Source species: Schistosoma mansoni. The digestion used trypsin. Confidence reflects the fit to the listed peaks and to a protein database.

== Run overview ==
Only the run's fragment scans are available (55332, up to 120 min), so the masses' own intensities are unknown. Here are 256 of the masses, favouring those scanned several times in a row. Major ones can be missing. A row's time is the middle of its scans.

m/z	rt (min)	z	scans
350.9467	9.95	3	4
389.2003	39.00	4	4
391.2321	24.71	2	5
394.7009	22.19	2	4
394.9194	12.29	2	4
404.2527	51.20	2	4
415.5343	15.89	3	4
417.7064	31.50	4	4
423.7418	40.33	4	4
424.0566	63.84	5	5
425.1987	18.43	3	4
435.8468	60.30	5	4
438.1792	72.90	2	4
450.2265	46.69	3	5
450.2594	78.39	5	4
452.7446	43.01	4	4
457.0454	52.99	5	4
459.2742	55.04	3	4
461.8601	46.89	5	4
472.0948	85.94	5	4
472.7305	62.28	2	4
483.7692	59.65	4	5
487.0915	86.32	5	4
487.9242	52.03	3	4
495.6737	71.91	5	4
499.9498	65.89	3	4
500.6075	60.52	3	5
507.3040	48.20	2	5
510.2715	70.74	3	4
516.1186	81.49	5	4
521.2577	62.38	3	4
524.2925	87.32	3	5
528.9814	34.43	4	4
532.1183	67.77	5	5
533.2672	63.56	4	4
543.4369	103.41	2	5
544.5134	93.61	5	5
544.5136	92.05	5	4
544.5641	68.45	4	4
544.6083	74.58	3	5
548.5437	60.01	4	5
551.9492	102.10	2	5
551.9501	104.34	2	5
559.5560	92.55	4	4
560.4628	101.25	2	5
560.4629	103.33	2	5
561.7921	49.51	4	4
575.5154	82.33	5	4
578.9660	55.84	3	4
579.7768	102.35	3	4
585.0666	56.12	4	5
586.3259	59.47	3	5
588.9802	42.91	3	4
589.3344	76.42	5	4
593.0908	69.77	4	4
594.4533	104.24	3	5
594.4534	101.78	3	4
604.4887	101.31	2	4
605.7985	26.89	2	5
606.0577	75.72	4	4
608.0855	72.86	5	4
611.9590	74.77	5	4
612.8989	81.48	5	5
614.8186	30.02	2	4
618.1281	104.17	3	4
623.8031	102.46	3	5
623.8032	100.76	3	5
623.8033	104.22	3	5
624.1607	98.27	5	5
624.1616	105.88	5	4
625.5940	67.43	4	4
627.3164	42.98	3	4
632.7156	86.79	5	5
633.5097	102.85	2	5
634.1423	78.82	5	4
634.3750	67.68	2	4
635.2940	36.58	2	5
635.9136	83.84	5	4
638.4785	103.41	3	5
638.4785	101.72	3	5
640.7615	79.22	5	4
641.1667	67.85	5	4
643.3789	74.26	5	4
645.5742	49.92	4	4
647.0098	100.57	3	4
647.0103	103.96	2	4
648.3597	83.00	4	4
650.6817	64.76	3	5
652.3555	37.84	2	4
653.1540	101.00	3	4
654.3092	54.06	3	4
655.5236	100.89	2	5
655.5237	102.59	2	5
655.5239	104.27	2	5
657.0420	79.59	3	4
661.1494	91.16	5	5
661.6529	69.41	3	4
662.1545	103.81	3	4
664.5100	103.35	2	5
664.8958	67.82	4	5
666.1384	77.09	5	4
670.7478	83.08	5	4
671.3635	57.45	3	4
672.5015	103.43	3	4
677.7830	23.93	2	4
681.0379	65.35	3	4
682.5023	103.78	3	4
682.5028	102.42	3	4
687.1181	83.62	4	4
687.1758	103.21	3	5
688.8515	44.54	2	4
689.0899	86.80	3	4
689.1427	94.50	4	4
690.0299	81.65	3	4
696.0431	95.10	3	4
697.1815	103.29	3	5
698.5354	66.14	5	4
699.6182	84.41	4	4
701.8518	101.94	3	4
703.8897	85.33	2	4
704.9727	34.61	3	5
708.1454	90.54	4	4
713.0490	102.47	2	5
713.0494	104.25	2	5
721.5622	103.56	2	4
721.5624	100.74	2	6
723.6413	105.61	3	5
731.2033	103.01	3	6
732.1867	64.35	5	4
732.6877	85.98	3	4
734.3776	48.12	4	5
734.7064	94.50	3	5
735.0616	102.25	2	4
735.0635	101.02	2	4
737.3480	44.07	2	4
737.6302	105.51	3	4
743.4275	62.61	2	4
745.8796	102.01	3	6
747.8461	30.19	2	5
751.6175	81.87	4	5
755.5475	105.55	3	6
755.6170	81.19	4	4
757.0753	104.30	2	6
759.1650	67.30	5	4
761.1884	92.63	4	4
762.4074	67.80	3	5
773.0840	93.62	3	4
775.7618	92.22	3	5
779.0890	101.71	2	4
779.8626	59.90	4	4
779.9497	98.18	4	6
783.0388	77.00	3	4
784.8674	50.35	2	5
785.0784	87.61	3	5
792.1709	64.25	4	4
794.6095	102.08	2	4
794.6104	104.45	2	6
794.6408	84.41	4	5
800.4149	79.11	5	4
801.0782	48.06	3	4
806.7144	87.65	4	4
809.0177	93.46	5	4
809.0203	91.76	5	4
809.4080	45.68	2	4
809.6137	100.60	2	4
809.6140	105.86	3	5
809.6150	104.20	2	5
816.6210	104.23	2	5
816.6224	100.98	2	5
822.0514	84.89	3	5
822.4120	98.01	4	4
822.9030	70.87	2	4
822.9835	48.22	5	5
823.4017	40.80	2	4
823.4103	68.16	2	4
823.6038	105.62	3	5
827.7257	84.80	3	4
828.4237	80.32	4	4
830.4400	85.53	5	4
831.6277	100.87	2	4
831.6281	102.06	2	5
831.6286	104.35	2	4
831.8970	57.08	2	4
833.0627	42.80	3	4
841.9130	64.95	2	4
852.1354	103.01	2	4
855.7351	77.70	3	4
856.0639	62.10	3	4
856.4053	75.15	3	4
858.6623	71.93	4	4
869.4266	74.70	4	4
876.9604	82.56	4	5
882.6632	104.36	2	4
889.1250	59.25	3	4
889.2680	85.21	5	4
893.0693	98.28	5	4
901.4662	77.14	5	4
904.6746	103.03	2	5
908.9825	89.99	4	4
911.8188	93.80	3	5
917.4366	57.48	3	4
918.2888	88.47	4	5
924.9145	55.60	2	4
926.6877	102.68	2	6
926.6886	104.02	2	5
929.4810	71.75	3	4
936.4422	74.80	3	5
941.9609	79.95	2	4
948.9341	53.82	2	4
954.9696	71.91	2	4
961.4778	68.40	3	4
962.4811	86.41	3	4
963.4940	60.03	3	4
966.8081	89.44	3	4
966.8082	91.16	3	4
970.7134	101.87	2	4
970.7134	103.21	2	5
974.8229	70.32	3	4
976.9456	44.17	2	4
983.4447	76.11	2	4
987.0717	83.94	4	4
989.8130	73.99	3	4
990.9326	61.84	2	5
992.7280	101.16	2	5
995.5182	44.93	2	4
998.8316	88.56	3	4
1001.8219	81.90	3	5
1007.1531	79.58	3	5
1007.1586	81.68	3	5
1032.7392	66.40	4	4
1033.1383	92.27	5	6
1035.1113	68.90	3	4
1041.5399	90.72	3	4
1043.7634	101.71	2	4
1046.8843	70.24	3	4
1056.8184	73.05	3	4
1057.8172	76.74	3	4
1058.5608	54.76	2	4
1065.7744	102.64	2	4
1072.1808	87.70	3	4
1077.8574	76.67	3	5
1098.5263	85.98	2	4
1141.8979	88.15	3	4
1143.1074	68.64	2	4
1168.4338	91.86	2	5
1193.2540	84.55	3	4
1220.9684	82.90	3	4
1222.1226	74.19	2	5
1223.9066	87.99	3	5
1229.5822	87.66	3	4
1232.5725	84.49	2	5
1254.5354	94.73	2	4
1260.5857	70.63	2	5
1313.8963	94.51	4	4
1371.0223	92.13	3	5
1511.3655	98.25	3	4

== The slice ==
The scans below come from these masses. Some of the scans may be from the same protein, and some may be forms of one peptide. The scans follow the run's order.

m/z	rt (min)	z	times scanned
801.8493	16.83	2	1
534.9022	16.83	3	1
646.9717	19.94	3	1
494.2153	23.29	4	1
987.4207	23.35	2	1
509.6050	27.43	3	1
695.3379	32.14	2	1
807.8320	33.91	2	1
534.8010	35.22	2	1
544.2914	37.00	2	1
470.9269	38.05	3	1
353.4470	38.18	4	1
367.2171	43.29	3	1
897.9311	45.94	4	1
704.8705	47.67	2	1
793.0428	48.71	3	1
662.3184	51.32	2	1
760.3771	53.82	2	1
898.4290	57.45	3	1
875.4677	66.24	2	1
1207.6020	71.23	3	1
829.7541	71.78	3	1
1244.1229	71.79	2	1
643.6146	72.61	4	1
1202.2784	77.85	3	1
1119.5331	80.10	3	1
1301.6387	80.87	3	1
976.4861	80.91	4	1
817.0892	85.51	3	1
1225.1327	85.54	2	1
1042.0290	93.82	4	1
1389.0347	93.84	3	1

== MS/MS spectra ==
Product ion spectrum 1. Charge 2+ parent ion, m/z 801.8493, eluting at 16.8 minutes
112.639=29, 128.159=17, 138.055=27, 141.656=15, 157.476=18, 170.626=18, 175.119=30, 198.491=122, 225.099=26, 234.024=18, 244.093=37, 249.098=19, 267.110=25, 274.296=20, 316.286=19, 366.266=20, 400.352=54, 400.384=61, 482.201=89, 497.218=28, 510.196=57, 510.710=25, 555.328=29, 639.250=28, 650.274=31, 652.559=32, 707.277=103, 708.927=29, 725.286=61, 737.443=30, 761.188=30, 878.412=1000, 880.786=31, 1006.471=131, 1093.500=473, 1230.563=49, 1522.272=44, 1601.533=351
Call: DQEHSQPSYNNQR, 99%
Protein: RRM domain-containing protein (c6969_g1_i1, A0A146MGA5)
Interpreted peaks: 175.119 (y1); 878.412 (y7); 1006.471 (y8); 1093.500 (y9); 1230.563 (y10); 244.093 (b2); 510.196 (b4); 725.286 (b6); 707.277 (b6-H2O); 482.201 (a4); 225.099 (internal HS); 249.098 (internal EH-H2O); 267.110 (internal EH)

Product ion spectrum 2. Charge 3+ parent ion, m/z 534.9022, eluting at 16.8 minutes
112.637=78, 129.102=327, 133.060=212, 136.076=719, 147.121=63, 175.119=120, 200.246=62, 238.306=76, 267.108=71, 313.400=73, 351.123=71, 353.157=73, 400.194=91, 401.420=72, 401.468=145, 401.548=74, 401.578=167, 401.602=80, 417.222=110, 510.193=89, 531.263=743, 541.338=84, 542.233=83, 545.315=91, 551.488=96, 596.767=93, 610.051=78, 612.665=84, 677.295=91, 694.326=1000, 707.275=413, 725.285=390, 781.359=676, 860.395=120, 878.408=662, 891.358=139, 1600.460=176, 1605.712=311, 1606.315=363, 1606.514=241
Same neutral mass as scan 1, in a different charge state and at about the same time. Shared peaks include scan 1's b4, b6, y1 and y7.
Call: DQEHSQPSYNNQR, 99%
Protein: RRM domain-containing protein (c6969_g1_i1, A0A146MGA5)
Interpreted peaks: 175.119 (y1); 417.222 (y3); 531.263 (y4); 694.326 (y5); 781.359 (y6); 878.408 (y7); 510.193 (b4); 725.285 (b6); 400.194 (y3-NH3); 677.295 (y5-NH3); 860.395 (y7-H2O); 707.275 (b6-H2O); 891.358 (b8-H2O); 267.108 (internal EH); 353.157 (internal HSQ); 136.076 (imm Y)

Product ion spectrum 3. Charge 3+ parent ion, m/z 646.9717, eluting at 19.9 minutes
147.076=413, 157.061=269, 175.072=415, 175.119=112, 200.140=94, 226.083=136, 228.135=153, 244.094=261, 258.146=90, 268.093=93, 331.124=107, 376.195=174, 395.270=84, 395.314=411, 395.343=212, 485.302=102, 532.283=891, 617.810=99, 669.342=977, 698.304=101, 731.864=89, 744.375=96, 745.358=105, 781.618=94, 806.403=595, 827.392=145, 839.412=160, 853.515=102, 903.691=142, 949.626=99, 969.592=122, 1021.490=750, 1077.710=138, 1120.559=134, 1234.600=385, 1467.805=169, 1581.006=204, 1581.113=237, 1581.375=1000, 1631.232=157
Call: SSSSENLNVSQHHGVNSR, 99%
Protein: RRM domain-containing protein (c6969_g1_i1, A0A146MGA5)
Interpreted peaks: 175.119 (y1); 376.195 (y3); 532.283 (y5); 669.342 (y6); 806.403 (y7); 1021.490 (y9); 1120.559 (y10); 1234.600 (y11); 617.810 (y11²⁺); 839.412 (y15²⁺); 175.072 (b2); 157.061 (b2-H2O); 244.094 (b3-H2O); 331.124 (b4-H2O); 147.076 (a2); 200.140 (internal NL-CO); 228.135 (internal NL)

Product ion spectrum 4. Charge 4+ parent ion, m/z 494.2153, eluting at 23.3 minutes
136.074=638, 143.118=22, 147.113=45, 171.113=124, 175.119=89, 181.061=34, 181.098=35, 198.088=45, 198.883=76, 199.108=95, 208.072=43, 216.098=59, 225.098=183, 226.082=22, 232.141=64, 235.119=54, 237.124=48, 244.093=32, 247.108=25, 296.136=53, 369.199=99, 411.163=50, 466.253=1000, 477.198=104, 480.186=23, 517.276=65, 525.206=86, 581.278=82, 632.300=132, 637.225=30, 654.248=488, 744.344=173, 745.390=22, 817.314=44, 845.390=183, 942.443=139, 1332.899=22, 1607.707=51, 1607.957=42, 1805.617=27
Call: SHADNEYSQPTYDPHGR, 99%
Protein: RRM domain-containing protein (c6969_g1_i1, A0A146MGA5)
Interpreted peaks: 175.119 (y1); 232.141 (y2); 369.199 (y3); 466.253 (y4); 581.278 (y5); 744.344 (y6); 845.390 (y7); 942.443 (y8); 225.098 (b2); 296.136 (b3); 411.163 (b4); 525.206 (b5); 654.248 (b6); 817.314 (b7); 637.225 (b6-NH3); 171.113 (internal PT-CO); 181.098 (internal PT-H2O); 198.088 (internal SQ-H2O); 199.108 (internal PT); 216.098 (internal SQ); 226.082 (internal NE-H2O); 235.119 (internal PH); 244.093 (internal NE); 477.198 (internal PTYD); 136.074 (imm Y)

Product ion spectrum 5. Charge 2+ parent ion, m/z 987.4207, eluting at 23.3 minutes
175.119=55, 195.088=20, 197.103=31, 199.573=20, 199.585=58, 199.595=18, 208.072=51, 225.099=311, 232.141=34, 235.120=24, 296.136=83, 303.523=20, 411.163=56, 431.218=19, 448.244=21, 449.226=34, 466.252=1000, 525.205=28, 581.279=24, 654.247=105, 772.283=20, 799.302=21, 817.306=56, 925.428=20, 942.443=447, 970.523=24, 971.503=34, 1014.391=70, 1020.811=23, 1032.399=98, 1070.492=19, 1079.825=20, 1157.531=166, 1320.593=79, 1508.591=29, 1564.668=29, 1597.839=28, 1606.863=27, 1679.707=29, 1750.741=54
Same neutral mass as scan 4, in a different charge state and at about the same time. Recurring here: that scan's b5, b6, b7, y1, y2, y4, y5 and y8.
Call: SHADNEYSQPTYDPHGR, 99%
Protein: RRM domain-containing protein (c6969_g1_i1, A0A146MGA5)
Interpreted peaks: 175.119 (y1); 232.141 (y2); 466.252 (y4); 581.279 (y5); 942.443 (y8); 1070.492 (y9); 1157.531 (y10); 1320.593 (y11); 225.099 (b2); 296.136 (b3); 411.163 (b4); 525.205 (b5); 654.247 (b6); 817.306 (b7); 1032.399 (b9); 1508.591 (b13); 448.244 (y4-H2O); 449.226 (y4-NH3); 799.302 (b7-H2O); 1014.391 (b9-H2O); 197.103 (a2); 195.088 (internal HG); 235.120 (internal PH)

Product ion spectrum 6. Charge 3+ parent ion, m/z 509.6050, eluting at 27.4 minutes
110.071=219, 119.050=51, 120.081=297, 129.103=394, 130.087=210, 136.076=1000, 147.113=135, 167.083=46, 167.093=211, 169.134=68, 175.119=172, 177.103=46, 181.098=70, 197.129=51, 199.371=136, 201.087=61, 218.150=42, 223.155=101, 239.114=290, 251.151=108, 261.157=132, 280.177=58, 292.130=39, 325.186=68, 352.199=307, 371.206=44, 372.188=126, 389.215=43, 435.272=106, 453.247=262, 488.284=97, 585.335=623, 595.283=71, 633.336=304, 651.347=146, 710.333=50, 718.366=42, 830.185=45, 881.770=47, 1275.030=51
Call: THITPTYQPVQNK, 99%
Protein: TBC1 domain family member 23 (A0A3Q0KTG0)
Interpreted peaks: 147.113 (y1); 261.157 (y2); 389.215 (y3); 488.284 (y4); 585.335 (y5); 239.114 (b2); 352.199 (b3); 453.247 (b4); 651.347 (b6); 129.103 (y1-H2O); 130.087 (y1-NH3); 371.206 (y3-H2O); 372.188 (y3-NH3); 633.336 (b6-H2O); 169.134 (internal PV-CO); 197.129 (internal PV); 223.155 (internal HI-CO); 251.151 (internal HI); 292.130 (internal YQ); 325.186 (internal QPV); 110.071 (imm H); 136.076 (imm Y)

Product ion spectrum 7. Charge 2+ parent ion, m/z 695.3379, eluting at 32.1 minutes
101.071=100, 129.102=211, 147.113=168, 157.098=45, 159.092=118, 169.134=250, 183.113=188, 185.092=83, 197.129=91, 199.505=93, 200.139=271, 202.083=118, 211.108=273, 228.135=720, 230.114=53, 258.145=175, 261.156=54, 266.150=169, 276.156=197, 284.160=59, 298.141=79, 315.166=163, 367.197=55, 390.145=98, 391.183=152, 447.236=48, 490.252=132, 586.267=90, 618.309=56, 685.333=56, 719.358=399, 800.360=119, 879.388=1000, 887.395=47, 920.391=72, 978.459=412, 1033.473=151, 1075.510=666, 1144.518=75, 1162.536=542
Call: LNSPVC(+57.02)TQVDEK, 99%
Protein: protein-synthesizing GTPase (A0A3Q0KJF0)
Interpreted peaks: 147.113 (y1); 276.156 (y2); 391.183 (y3); 490.252 (y4); 618.309 (y5); 719.358 (y6); 879.388 (y7); 978.459 (y8); 1075.510 (y9); 1162.536 (y10); 228.135 (b2); 315.166 (b3); 129.102 (y1-H2O); 258.145 (y2-H2O); 211.108 (b2-NH3); 298.141 (b3-NH3); 200.139 (a2); 157.098 (internal SP-CO); 169.134 (internal PV-CO); 185.092 (internal SP); 197.129 (internal PV); 202.083 (internal NS); 230.114 (internal TQ); 266.150 (internal SPV-H2O); 284.160 (internal SPV); 390.145 (internal C(+57.02)TQ); 586.267 (internal PVC(+57.02)TQ); 685.333 (internal PVC(+57.02)TQV); 101.071 (imm Q)

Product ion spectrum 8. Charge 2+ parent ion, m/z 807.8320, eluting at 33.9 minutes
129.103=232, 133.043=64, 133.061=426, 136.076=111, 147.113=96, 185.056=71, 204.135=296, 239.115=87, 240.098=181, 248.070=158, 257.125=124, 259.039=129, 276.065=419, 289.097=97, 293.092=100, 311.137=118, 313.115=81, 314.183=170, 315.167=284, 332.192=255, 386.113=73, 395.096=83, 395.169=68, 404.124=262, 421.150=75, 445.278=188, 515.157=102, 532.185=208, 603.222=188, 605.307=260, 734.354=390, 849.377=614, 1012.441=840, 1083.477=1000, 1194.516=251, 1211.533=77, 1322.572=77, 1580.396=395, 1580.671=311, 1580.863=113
Call: DC(+57.02)QQAYDEC(+57.02)LQGK, 99%
Protein: RRM domain-containing protein (c6969_g1_i1, A0A146MGA5)
Interpreted peaks: 147.113 (y1); 204.135 (y2); 332.192 (y3); 445.278 (y4); 605.307 (y5); 734.354 (y6); 849.377 (y7); 1012.441 (y8); 1083.477 (y9); 1211.533 (y10); 276.065 (b2); 404.124 (b3); 532.185 (b4); 603.222 (b5); 129.103 (y1-H2O); 314.183 (y3-H2O); 315.167 (y3-NH3); 1194.516 (y10-NH3); 1322.572 (y11-NH3); 386.113 (b3-H2O); 515.157 (b4-NH3); 248.070 (a2); 257.125 (internal QQ); 289.097 (internal C(+57.02)Q); 133.043 (imm C(cam)); 136.076 (imm Y)

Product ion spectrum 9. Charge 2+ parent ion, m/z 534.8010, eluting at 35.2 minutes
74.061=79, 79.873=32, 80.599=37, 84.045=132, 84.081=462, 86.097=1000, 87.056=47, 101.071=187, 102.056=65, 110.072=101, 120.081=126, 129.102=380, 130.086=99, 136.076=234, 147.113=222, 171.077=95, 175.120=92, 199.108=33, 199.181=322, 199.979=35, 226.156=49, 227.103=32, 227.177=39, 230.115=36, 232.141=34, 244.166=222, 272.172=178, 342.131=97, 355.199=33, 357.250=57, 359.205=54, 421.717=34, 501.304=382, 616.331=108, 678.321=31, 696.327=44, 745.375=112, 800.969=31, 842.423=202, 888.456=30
Call: LIPEDPSAVK, 99%
Protein: RWD domain-containing protein (A0A5K4EZI6)
Interpreted peaks: 147.113 (y1); 501.304 (y5); 616.331 (y6); 745.375 (y7); 842.423 (y8); 421.717 (y8²⁺); 227.177 (b2); 129.102 (y1-H2O); 130.086 (y1-NH3); 199.181 (a2); 199.108 (internal PE-CO); 227.103 (internal PE); 342.131 (internal PED); 355.199 (internal PSAV); 84.045 (imm E-H2O); 84.081 (imm K-NH3); 86.097 (imm L/I); 102.056 (imm E)

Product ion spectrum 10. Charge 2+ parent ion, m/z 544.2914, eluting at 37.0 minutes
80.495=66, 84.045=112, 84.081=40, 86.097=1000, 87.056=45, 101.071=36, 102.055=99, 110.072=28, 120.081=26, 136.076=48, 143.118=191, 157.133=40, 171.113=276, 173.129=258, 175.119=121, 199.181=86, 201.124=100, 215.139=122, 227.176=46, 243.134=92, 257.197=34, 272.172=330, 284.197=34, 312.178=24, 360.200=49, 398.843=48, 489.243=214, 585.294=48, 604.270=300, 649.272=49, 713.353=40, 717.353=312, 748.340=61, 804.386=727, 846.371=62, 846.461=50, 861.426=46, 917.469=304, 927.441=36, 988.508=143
Call: VALSLDEQGR, 99%
Protein: RRM domain-containing protein (c6969_g1_i1, A0A146MGA5)
Interpreted peaks: 175.119 (y1); 360.200 (y3); 489.243 (y4); 604.270 (y5); 717.353 (y6); 804.386 (y7); 917.469 (y8); 988.508 (y9); 171.113 (b2); 284.197 (b3); 143.118 (a2); 173.129 (internal LS-CO); 201.124 (internal LS); 84.045 (imm E-H2O); 86.097 (imm L/I); 101.071 (imm Q); 102.055 (imm E)

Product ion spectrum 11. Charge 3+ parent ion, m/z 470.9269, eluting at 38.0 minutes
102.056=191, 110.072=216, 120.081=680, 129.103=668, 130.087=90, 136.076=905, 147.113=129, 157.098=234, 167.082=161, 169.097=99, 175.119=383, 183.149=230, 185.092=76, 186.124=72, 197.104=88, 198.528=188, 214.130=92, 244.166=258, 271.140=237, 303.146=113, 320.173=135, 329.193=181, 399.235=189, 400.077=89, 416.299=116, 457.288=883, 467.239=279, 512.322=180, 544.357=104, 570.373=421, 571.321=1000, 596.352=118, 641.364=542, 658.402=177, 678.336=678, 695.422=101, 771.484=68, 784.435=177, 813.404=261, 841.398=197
Call: YRFPNYIGRPK, 99%
Protein: Actin, putative (G4LW08)
Interpreted peaks: 147.113 (y1); 244.166 (y2); 457.288 (y4); 570.373 (y5); 320.173 (b2); 467.239 (b3); 678.336 (b5); 841.398 (b6); 129.103 (y1-H2O); 130.087 (y1-NH3); 303.146 (b2-NH3); 813.404 (a6); 214.130 (internal GR); 120.081 (imm F); 136.076 (imm Y)

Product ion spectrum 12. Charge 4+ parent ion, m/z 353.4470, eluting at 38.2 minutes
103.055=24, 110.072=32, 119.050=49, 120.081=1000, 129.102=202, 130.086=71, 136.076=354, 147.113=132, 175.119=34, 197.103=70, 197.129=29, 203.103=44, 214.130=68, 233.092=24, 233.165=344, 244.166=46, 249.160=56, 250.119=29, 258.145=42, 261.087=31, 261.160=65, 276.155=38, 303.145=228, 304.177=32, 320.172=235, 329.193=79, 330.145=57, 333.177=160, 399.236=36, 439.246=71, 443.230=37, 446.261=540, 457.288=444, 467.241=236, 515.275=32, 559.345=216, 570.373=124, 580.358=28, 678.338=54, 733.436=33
Same neutral mass as scan 11, in a different charge state and at about the same time. Recurring here: that scan's b2, b3, b5, y1, y2, y4 and y5.
Call: YRFPNYIGRPK, 99%
Protein: Actin, putative (G4LW08)
Interpreted peaks: 147.113 (y1); 244.166 (y2); 457.288 (y4); 570.373 (y5); 733.436 (y6); 320.172 (b2); 467.241 (b3); 678.338 (b5); 129.102 (y1-H2O); 130.086 (y1-NH3); 303.145 (b2-NH3); 439.246 (a3); 214.130 (internal GR); 304.177 (internal RF); 515.275 (internal RFPN); 120.081 (imm F); 136.076 (imm Y)

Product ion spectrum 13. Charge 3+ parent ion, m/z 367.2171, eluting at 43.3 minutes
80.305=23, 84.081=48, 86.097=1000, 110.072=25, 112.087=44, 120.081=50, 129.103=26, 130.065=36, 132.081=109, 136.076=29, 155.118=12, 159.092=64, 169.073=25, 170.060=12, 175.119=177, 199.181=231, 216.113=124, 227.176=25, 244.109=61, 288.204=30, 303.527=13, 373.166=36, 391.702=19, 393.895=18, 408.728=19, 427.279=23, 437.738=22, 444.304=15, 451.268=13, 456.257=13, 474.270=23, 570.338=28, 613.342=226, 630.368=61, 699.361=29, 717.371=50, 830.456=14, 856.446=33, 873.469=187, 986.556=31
Call: LIGWGEIRR, 99%
Protein: protein-synthesizing GTPase (A0A3Q0KJF0)
Interpreted peaks: 175.119 (y1); 444.304 (y3); 630.368 (y5); 408.728 (y6²⁺); 873.469 (y7); 986.556 (y8); 227.176 (b2); 427.279 (y3-NH3); 613.342 (y5-NH3); 856.446 (y7-NH3); 199.181 (a2); 216.113 (internal GW-CO); 244.109 (internal GW); 456.257 (internal GEIR); 86.097 (imm L/I); 112.087 (imm R-NH3); 159.092 (imm W)

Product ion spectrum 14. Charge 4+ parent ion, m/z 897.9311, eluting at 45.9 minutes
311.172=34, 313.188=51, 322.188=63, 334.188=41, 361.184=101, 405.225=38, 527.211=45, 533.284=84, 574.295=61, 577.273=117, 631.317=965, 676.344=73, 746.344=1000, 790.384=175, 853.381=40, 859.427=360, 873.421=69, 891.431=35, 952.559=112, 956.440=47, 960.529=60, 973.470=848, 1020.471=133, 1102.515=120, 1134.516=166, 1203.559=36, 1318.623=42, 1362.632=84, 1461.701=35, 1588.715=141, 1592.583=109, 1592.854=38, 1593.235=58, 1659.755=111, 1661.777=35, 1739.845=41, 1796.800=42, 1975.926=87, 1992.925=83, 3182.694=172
Call: IQANNNNTGQNNLTVPVHAGDVNTENLDGNVEGR, 90%
Protein: Basigin (G4VD39)
Interpreted peaks: 361.184 (y3); 574.295 (y5); 631.317 (y6); 746.344 (y7); 859.427 (y8); 973.470 (y9); 1102.515 (y10); 1203.559 (y11); 1588.715 (y15); 1659.755 (y16); 1796.800 (y17); 1992.925 (y19); 313.188 (b3); 956.440 (y9-NH3); 1975.926 (y19-NH3); 853.381 (b8-NH3); 334.188 (internal PVH); 405.225 (internal PVHA); 577.273 (internal PVHAGD)

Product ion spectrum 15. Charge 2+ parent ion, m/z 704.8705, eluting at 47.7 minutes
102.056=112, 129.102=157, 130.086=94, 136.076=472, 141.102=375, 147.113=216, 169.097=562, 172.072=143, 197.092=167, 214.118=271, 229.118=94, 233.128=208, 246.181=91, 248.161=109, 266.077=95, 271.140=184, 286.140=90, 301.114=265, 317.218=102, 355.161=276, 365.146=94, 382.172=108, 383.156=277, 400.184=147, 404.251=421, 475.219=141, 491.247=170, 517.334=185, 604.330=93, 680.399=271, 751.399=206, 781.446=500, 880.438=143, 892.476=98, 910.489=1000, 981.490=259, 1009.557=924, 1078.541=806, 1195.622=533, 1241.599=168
Call: VNGEVETYISAVK, 99%
Protein: Basigin (G4VD39)
Interpreted peaks: 147.113 (y1); 246.181 (y2); 317.218 (y3); 404.251 (y4); 517.334 (y5); 680.399 (y6); 781.446 (y7); 910.489 (y8); 1009.557 (y9); 1195.622 (y11); 214.118 (b2); 271.140 (b3); 400.184 (b4); 129.102 (y1-H2O); 130.086 (y1-NH3); 892.476 (y8-H2O); 197.092 (b2-NH3); 382.172 (b4-H2O); 383.156 (b4-NH3); 172.072 (internal NG); 229.118 (internal EV); 286.140 (internal GEV); 301.114 (internal NGE); 102.056 (imm E); 136.076 (imm Y)
Another precursor seems to contribute: APYPTEFINETK, charge 2, m/z 705.35; its peaks: 169.097 (b2); 248.161 (y2); 491.247 (y4); 604.330 (y5); 751.399 (y6); 880.438 (y7); 981.490 (y8); 1078.541 (y9); 1241.599 (y10)

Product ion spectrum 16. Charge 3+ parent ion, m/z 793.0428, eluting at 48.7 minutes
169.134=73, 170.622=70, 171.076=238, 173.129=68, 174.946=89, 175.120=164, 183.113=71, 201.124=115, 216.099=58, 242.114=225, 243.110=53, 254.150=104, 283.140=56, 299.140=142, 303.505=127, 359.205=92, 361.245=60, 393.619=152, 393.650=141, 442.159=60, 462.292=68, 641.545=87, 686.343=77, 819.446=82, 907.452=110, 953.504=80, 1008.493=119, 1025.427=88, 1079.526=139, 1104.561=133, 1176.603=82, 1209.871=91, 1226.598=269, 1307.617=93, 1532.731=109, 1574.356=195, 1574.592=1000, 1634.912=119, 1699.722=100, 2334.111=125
Call: LSNNSDTNPAHFATGSWDTTIK, 90%
Protein: WD_REPEATS_REGION domain-containing protein (A0A5K4EZT6)
Interpreted peaks: 361.245 (y3); 462.292 (y4); 907.452 (y8); 1008.493 (y9); 1079.526 (y10); 1226.598 (y11); 201.124 (b2); 183.113 (b2-H2O); 173.129 (a2)

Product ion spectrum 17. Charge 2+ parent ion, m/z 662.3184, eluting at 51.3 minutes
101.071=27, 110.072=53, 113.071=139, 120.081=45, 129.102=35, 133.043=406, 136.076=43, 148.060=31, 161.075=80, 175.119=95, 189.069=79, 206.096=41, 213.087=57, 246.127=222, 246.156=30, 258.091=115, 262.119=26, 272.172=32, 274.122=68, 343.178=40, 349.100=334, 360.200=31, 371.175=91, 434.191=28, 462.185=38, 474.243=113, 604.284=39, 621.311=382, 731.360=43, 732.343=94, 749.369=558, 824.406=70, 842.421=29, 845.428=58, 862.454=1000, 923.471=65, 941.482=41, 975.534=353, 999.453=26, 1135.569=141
Call: GMC(+57.02)ILQFNNAR, 99%
Protein: RRM domain-containing protein (c6969_g1_i1, A0A146MGA5)
Interpreted peaks: 175.119 (y1); 246.156 (y2); 360.200 (y3); 474.243 (y4); 621.311 (y5); 749.369 (y6); 862.454 (y7); 975.534 (y8); 1135.569 (y9); 189.069 (b2); 349.100 (b3); 462.185 (b4); 604.284 (y5-NH3); 732.343 (y6-NH3); 845.428 (y7-NH3); 161.075 (a2); 434.191 (a4); 246.127 (internal C(+57.02)I-CO); 262.119 (internal FN); 274.122 (internal C(+57.02)I); 101.071 (imm Q); 120.081 (imm F); 133.043 (imm C(cam))

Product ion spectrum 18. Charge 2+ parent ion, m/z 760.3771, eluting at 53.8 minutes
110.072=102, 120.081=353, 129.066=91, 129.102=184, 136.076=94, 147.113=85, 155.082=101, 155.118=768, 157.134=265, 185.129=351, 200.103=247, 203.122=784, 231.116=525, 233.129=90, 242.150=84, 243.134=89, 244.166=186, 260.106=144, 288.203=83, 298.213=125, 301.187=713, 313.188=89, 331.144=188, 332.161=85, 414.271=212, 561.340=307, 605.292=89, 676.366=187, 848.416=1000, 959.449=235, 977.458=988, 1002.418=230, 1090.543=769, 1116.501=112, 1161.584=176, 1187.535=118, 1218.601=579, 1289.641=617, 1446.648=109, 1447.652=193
Call: VMAGALEGDDFIGPK, 99%
Protein: Actin, putative (G4LW08)
Interpreted peaks: 147.113 (y1); 244.166 (y2); 301.187 (y3); 414.271 (y4); 561.340 (y5); 676.366 (y6); 848.416 (y8); 977.458 (y9); 1090.543 (y10); 1161.584 (y11); 1218.601 (y12); 1289.641 (y13); 231.116 (b2); 129.102 (y1-H2O); 959.449 (y9-H2O); 203.122 (a2); 129.066 (internal AG); 155.082 (internal GP); 157.134 (internal AL-CO); 185.129 (internal AL); 200.103 (internal AGA); 242.150 (internal GAL); 243.134 (internal LE); 260.106 (internal MAG); 313.188 (internal AGAL); 331.144 (internal MAGA); 120.081 (imm F)

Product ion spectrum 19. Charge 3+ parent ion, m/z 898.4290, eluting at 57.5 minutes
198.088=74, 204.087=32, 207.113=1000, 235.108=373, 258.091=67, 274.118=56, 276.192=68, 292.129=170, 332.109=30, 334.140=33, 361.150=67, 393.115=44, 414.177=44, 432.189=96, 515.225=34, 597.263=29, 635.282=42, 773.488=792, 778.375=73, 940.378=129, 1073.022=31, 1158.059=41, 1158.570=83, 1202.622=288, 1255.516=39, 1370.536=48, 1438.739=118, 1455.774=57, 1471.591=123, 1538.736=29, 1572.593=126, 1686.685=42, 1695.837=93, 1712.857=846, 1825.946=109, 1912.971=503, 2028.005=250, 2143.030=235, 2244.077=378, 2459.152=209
Call: SFGSATDDSLPC(+57.02)PRPGC(+57.02)DGTLTLLR, 99%
Protein: protein-synthesizing GTPase (A0A3Q0KJF0)
Interpreted peaks: 773.488 (y7); 1202.622 (y11); 1455.774 (y13); 1712.857 (y15); 1825.946 (y16); 1912.971 (y17); 2028.005 (y18); 2143.030 (y19); 2244.077 (y20); 1158.059 (y21²⁺); 2459.152 (y23); 235.108 (b2); 292.129 (b3); 1438.739 (y13-NH3); 1695.837 (y15-NH3); 274.118 (b3-H2O); 361.150 (b4-H2O); 432.189 (b5-H2O); 207.113 (a2); 258.091 (internal PC(+57.02)); 332.109 (internal TDD); 1158.570 (y21²⁺+i)

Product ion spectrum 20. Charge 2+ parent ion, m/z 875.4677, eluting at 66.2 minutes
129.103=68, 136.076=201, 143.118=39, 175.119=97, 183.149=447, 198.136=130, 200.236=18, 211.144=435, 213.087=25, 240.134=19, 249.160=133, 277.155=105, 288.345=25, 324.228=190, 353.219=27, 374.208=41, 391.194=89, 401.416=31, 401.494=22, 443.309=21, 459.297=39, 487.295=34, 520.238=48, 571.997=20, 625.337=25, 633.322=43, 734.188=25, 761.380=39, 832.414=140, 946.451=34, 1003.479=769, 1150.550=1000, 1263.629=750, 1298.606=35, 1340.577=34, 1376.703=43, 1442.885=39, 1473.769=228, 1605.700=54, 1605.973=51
Call: YLPILFGNAQIESER, 90%
Protein: TBC1 domain family member 23 (A0A3Q0KTG0)
Interpreted peaks: 175.119 (y1); 391.194 (y3); 520.238 (y4); 633.322 (y5); 761.380 (y6); 832.414 (y7); 946.451 (y8); 1003.479 (y9); 1150.550 (y10); 1263.629 (y11); 1376.703 (y12); 1473.769 (y13); 277.155 (b2); 374.208 (b3); 487.295 (b4); 249.160 (a2); 459.297 (a4); 183.149 (internal LP-CO); 211.144 (internal LP); 324.228 (internal LPI); 136.076 (imm Y)

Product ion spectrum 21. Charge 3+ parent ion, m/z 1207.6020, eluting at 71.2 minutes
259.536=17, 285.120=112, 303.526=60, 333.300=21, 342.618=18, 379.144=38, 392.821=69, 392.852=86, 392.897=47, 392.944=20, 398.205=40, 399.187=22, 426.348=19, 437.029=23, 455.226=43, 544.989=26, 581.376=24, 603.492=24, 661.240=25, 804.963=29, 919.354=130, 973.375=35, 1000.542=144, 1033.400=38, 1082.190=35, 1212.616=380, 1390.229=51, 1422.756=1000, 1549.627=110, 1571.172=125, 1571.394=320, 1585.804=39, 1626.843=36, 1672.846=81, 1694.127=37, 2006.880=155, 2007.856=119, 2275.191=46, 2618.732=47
Call: AC(+57.02)FISLNPSKVEAM(+15.99)EALASYPLPDGSTLEIGPAR, 60%
Protein: Actin, putative (G4LW08), if the peptide is right
Interpreted peaks: 1000.542 (y10); 1212.616 (y12); 1422.756 (y14); 1585.804 (y15); 1672.846 (y16); 379.144 (b3)

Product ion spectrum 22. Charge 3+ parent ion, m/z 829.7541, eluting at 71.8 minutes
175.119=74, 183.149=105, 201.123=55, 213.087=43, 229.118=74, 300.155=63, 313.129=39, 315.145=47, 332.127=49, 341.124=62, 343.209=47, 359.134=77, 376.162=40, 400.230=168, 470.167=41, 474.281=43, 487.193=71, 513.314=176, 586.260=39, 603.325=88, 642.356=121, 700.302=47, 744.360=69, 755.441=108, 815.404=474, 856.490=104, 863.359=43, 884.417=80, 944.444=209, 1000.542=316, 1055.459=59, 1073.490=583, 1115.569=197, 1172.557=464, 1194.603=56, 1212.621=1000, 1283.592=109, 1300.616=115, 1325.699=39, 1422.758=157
Call: VEAMEALASYPLPDGSTLEIGPAR, 99%
Protein: Actin, putative (G4LW08)
Interpreted peaks: 175.119 (y1); 343.209 (y3); 400.230 (y4); 513.314 (y5); 642.356 (y6); 755.441 (y7); 856.490 (y8); 1000.542 (y10); 1115.569 (y11); 1212.621 (y12); 1325.699 (y13); 1422.758 (y14); 229.118 (b2); 300.155 (b3); 744.360 (b7); 815.404 (b8); 884.417 (b9-H2O); 201.123 (a2); 213.087 (internal PD); 332.127 (internal EAM)
Another precursor seems to contribute: DGWQVEEPDEWLR, charge 2, m/z 829.88; its peaks: 359.134 (b3); 474.281 (y3); 487.193 (b4); 586.260 (b5); 603.325 (y4); 944.444 (y7); 1073.490 (y8); 1172.557 (y9); 1300.616 (y10)

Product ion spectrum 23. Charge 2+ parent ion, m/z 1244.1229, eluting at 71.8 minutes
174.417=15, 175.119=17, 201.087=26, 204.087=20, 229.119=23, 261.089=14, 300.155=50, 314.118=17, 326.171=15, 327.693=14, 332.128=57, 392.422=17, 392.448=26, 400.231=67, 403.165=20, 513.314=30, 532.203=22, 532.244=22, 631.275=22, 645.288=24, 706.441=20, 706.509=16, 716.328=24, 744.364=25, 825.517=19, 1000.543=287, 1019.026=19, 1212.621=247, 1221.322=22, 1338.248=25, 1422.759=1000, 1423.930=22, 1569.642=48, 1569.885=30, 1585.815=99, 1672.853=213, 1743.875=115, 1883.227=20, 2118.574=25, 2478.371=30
The same neutral mass as scan 22, at another charge and at about the same time. The peaks in common include scan 22's b3, b7, y1, y4, y5, y10, y12 and y14.
Call: VEAMEALASYPLPDGSTLEIGPAR, 99%
Protein: Actin, putative (G4LW08)
Interpreted peaks: 175.119 (y1); 400.231 (y4); 513.314 (y5); 1000.543 (y10); 1212.621 (y12); 1422.759 (y14); 1585.815 (y15); 1672.853 (y16); 1743.875 (y17); 229.119 (b2); 300.155 (b3); 631.275 (b6); 744.364 (b7); 201.087 (internal EA); 261.089 (internal ME); 314.118 (internal EAM-H2O); 326.171 (internal LPD); 332.128 (internal EAM); 403.165 (internal AMEA)

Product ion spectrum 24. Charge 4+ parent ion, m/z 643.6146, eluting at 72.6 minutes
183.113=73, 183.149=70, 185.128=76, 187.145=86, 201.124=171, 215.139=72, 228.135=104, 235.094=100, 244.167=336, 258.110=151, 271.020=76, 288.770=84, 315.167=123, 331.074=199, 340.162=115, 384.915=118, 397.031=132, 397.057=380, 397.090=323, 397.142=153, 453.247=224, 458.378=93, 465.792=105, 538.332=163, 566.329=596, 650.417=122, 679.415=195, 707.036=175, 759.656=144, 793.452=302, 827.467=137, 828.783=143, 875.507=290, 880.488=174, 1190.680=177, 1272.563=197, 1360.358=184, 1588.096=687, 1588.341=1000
Call: LPNQLINSLSSTLQSVFNKKNPK picked at isotope +1, 90%
Protein: TBC1 domain family member 23 (A0A3Q0KTG0)
Interpreted peaks: 244.167 (y2); 875.507 (y7); 453.247 (b4); 566.329 (b5); 679.415 (b6); 793.452 (b7); 880.488 (b8); 183.149 (a2); 538.332 (a5); 315.167 (internal INS); 340.162 (internal PNQ)

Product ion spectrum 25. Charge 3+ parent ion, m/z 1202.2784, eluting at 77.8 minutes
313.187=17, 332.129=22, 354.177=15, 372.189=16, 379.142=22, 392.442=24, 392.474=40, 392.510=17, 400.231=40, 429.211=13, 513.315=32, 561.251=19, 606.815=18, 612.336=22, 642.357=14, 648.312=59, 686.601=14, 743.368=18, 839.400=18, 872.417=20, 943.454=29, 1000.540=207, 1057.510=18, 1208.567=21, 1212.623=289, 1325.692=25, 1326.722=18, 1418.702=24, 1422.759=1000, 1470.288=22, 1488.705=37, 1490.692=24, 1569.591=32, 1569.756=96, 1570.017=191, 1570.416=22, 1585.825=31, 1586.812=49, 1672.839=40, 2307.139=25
Compared with scan 22, the neutral mass is about 1117.57 Da heavier. Shared peaks include scan 22's y4, y5, y6, y10, y12 and y14.
Call: AC(+57.02)FISLNPSKVEAMEALASYPLPDGSTLEIGPAR, 90%
Protein: Actin, putative (G4LW08)
Interpreted peaks: 400.231 (y4); 513.315 (y5); 642.357 (y6); 1000.540 (y10); 1212.623 (y12); 606.815 (y12²⁺); 1422.759 (y14); 1585.825 (y15); 379.142 (b3); 839.400 (b15²⁺); 561.251 (b5-H2O); 313.187 (internal PSK); 332.129 (internal EAM); 612.336 (internal PSKVEA)

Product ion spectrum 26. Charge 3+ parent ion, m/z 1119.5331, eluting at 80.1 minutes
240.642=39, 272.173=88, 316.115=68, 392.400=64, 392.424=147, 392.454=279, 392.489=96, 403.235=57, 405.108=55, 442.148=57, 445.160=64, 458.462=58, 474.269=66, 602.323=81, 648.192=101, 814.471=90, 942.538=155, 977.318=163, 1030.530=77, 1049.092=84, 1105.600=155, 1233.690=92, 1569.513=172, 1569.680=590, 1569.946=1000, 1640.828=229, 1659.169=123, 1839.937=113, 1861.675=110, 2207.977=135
Call: (+42.01)-SAEDC(+57.02)ENELLALESIYEDKYQLVQTTPR, 90%
Protein: RWD domain-containing protein (A0A5K4EZI6)
Interpreted peaks: 272.173 (y2); 474.269 (y4); 602.323 (y5); 814.471 (y7); 942.538 (y8); 1105.600 (y9); 1233.690 (y10); 1640.828 (y13); 445.160 (b4); 977.318 (b8); 316.115 (internal AED); 405.108 (internal EDC(+57.02))

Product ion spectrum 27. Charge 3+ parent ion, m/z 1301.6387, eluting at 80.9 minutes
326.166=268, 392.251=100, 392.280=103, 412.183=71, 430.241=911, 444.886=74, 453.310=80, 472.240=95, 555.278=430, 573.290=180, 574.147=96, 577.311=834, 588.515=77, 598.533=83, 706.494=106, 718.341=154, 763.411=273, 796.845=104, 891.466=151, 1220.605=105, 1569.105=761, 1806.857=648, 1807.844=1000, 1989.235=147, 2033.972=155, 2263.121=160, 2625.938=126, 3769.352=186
Call: (+42.01)-SLTQTYQSGQVTSLAVYNLPSSADETEVQSVFPSAR, 90%
Protein: RRM domain-containing protein (c6969_g1_i1, A0A146MGA5)
Interpreted peaks: 430.241 (y4); 577.311 (y5); 763.411 (y7); 891.466 (y8); 1806.857 (y17); 2033.972 (y19); 472.240 (b4); 573.290 (b5); 326.166 (b3-H2O); 555.278 (b5-H2O); 718.341 (b6-H2O); 2263.121 (b21-H2O)

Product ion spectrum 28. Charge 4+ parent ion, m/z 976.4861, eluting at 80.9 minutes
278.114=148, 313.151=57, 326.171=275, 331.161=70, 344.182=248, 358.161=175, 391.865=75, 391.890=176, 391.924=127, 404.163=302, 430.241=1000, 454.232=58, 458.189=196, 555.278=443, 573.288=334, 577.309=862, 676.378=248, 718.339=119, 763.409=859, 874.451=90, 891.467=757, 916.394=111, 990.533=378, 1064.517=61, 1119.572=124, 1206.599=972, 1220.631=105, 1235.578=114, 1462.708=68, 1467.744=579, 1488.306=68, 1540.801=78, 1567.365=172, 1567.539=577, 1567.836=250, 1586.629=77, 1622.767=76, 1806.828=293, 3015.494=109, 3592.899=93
The same neutral mass as scan 27, at another charge and at about the same time. Shared peaks include that scan's b5, y4, y5, y7 and y8.
Call: (+42.01)-SLTQTYQSGQVTSLAVYNLPSSADETEVQSVFPSAR, 90%
Protein: RRM domain-containing protein (c6969_g1_i1, A0A146MGA5)
Interpreted peaks: 430.241 (y4); 577.309 (y5); 676.378 (y6); 763.409 (y7); 891.467 (y8); 990.533 (y9); 1119.572 (y10); 1220.631 (y11); 1622.767 (y15); 344.182 (b3); 573.288 (b5); 1235.578 (b11); 874.451 (y8-NH3); 326.171 (b3-H2O); 454.232 (b4-H2O); 555.278 (b5-H2O); 718.339 (b6-H2O); 278.114 (internal YN); 313.151 (internal TQT-H2O); 331.161 (internal TQT); 458.189 (internal PSSAD)

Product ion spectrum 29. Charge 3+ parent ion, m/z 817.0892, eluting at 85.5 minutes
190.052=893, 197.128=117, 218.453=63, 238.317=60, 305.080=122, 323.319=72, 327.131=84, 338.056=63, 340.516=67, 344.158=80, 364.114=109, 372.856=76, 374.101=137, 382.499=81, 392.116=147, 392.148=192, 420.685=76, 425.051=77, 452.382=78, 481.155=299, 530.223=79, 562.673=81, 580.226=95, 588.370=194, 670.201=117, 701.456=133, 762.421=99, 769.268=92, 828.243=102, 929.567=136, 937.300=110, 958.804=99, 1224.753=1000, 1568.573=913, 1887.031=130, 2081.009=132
Call: (+42.01)-M(+15.99)DSYDVITNQPVVIDIGTGILK, 90%
Protein: Actin, putative (G4LW08)
Interpreted peaks: 588.370 (y6); 701.456 (y7); 929.567 (y9); 1224.753 (y12); 190.052 (b1); 305.080 (b2); 392.116 (b3); 670.201 (b5); 769.268 (b6); 374.101 (b3-H2O); 364.114 (a3); 197.128 (internal PV); 344.158 (internal TNQ); 481.155 (internal DSYD)

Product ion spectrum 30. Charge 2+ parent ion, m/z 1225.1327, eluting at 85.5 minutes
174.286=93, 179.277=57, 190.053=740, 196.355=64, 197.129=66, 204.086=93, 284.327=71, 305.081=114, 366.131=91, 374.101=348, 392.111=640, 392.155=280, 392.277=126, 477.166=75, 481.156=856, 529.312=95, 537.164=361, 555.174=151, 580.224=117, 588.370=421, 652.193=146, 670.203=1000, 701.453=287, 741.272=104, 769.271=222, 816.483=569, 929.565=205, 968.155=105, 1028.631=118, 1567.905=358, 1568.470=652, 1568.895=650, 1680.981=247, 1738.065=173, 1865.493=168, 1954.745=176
The same neutral mass as scan 29, at another charge and at about the same time. Recurring here: scan 29's b1, b2, b3, b5, b6, y6, y7 and y9.
Call: (+42.01)-M(+15.99)DSYDVITNQPVVIDIGTGILK, 99%
Protein: Actin, putative (G4LW08)
Interpreted peaks: 588.370 (y6); 701.453 (y7); 816.483 (y8); 929.565 (y9); 1028.631 (y10); 1567.905 (y15); 1680.981 (y16); 190.053 (b1); 305.081 (b2); 392.111 (b3); 555.174 (b4); 670.203 (b5); 769.271 (b6); 374.101 (b3-H2O); 537.164 (b4-H2O); 652.193 (b5-H2O); 741.272 (a6); 197.129 (internal PV); 366.131 (internal DSY); 481.156 (internal DSYD)

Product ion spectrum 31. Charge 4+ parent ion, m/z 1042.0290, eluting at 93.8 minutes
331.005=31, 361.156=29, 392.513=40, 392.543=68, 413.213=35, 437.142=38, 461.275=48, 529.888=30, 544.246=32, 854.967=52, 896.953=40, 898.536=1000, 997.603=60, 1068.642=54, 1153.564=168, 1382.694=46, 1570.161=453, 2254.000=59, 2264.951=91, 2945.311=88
Call: DSETGGVTC(+57.02)RPIISC(+57.02)IVSLFAEQNDLAYAVPGGLIGVGTK, 60%
Protein: protein-synthesizing GTPase (A0A3Q0KJF0), if the peptide is right
Interpreted peaks: 461.275 (y5); 898.536 (y10); 997.603 (y11); 1068.642 (y12); 361.156 (internal VTC(+57.02))

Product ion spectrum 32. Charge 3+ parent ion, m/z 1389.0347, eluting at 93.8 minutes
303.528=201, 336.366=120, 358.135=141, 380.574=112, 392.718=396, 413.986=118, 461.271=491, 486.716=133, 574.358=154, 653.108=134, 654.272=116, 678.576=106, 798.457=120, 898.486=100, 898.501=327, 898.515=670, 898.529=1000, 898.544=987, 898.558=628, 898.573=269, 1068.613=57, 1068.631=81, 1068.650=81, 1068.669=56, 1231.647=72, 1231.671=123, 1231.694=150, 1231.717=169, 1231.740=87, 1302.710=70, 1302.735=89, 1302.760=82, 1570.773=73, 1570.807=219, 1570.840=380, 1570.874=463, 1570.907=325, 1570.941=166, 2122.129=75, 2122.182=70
Call: DSETGGVTC(+57.02)RPIISC(+57.02)IVSLFAEQNDLAYAVPGGLIGVGTK, 60%
Protein: protein-synthesizing GTPase (A0A3Q0KJF0), if the peptide is right
Interpreted peaks: 461.271 (y5); 574.358 (y6); 898.529 (y10); 1068.650 (y12); 1231.694 (y13); 1302.735 (y14); 358.135 (internal QND)

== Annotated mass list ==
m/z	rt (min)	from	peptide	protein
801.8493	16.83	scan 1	DQEHSQPSYNNQR	RRM domain-containing protein (A0A146MGA5)
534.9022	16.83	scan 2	DQEHSQPSYNNQR	RRM domain-containing protein (A0A146MGA5)
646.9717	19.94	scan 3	SSSSENLNVSQHHGVNSR	RRM domain-containing protein (A0A146MGA5)
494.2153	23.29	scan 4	SHADNEYSQPTYDPHGR	RRM domain-containing protein (A0A146MGA5)
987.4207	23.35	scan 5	SHADNEYSQPTYDPHGR	RRM domain-containing protein (A0A146MGA5)
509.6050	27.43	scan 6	THITPTYQPVQNK	TBC1 domain family member 23 (A0A3Q0KTG0)
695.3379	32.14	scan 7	LNSPVC(+57.02)TQVDEK	protein-synthesizing GTPase (A0A3Q0KJF0)
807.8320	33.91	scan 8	DC(+57.02)QQAYDEC(+57.02)LQGK	RRM domain-containing protein (A0A146MGA5)
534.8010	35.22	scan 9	LIPEDPSAVK	RWD domain-containing protein (A0A5K4EZI6)
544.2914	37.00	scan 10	VALSLDEQGR	RRM domain-containing protein (A0A146MGA5)
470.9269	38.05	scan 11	YRFPNYIGRPK	Actin, putative (G4LW08)
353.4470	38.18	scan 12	YRFPNYIGRPK	Actin, putative (G4LW08)
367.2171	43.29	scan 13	LIGWGEIRR	protein-synthesizing GTPase (A0A3Q0KJF0)
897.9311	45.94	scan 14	IQANNNNTGQNNLTVPVHAGDVNTENLDGNVEGR	Basigin (G4VD39)
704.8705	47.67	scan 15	VNGEVETYISAVK	Basigin (G4VD39)
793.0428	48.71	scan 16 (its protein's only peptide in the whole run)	LSNNSDTNPAHFATGSWDTTIK	WD_REPEATS_REGION domain-containing protein (A0A5K4EZT6) (rests on one peptide)
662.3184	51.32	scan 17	GMC(+57.02)ILQFNNAR	RRM domain-containing protein (A0A146MGA5)
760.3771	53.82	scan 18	VMAGALEGDDFIGPK	Actin, putative (G4LW08)
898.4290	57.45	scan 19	SFGSATDDSLPC(+57.02)PRPGC(+57.02)DGTLTLLR	protein-synthesizing GTPase (A0A3Q0KJF0)
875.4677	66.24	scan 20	YLPILFGNAQIESER	TBC1 domain family member 23 (A0A3Q0KTG0)
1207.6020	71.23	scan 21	AC(+57.02)FISLNPSKVEAM(+15.99)EALASYPLPDGSTLEIGPAR (uncertain)	Actin, putative (G4LW08), if the peptide is right
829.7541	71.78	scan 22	VEAMEALASYPLPDGSTLEIGPAR	Actin, putative (G4LW08)
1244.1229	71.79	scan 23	VEAMEALASYPLPDGSTLEIGPAR	Actin, putative (G4LW08)
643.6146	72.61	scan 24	LPNQLINSLSSTLQSVFNKKNPK picked at isotope +1	TBC1 domain family member 23 (A0A3Q0KTG0)
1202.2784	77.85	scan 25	AC(+57.02)FISLNPSKVEAMEALASYPLPDGSTLEIGPAR	Actin, putative (G4LW08)
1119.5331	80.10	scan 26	(+42.01)-SAEDC(+57.02)ENELLALESIYEDKYQLVQTTPR	RWD domain-containing protein (A0A5K4EZI6)
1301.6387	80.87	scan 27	(+42.01)-SLTQTYQSGQVTSLAVYNLPSSADETEVQSVFPSAR	RRM domain-containing protein (A0A146MGA5)
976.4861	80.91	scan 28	(+42.01)-SLTQTYQSGQVTSLAVYNLPSSADETEVQSVFPSAR	RRM domain-containing protein (A0A146MGA5)
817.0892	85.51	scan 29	(+42.01)-M(+15.99)DSYDVITNQPVVIDIGTGILK	Actin, putative (G4LW08)
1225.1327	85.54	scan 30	(+42.01)-M(+15.99)DSYDVITNQPVVIDIGTGILK	Actin, putative (G4LW08)
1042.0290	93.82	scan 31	DSETGGVTC(+57.02)RPIISC(+57.02)IVSLFAEQNDLAYAVPGGLIGVGTK (uncertain)	protein-synthesizing GTPase (A0A3Q0KJF0), if the peptide is right
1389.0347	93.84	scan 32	DSETGGVTC(+57.02)RPIISC(+57.02)IVSLFAEQNDLAYAVPGGLIGVGTK (uncertain)	protein-synthesizing GTPase (A0A3Q0KJF0), if the peptide is right

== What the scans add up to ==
- Scans 1, 2, 3, 4, 5, 8, 10, 17, 27 and 28: 7 peptides of RRM domain-containing protein (c6969_g1_i1, A0A146MGA5). These scans cover residues 6-41, 57-80, 97-114, 119-135, 171-180 and 219-231 of its 376 residues.
- Scans 6, 20 and 24: 3 peptides of TBC1 domain family member 23 (A0A3Q0KTG0). These scans cover residues 312-326, 573-585 and 725-747 of its 841 residues.
- Scans 7, 13 and 19: 3 peptides of protein-synthesizing GTPase (A0A3Q0KJF0). These scans cover residues 96-120, 422-433 and 446-454 of its 462 residues. Scans 31 and 32 may belong here too.
- Scans 9 and 26: 2 peptides of RWD domain-containing protein (A0A5K4EZI6). These scans cover residues 2-29 and 169-178 of its 239 residues.
- Scans 11, 12, 18, 22, 23, 25, 29 and 30: 5 peptides of Actin, putative (G4LW08). These scans cover residues 1-22, 33-43, 47-61 and 221-254 of its 375 residues. Scan 21 may belong here too.
- Scans 14 and 15: 2 peptides of Basigin (G4VD39). These scans cover residues 25-37 and 325-358 of its 372 residues.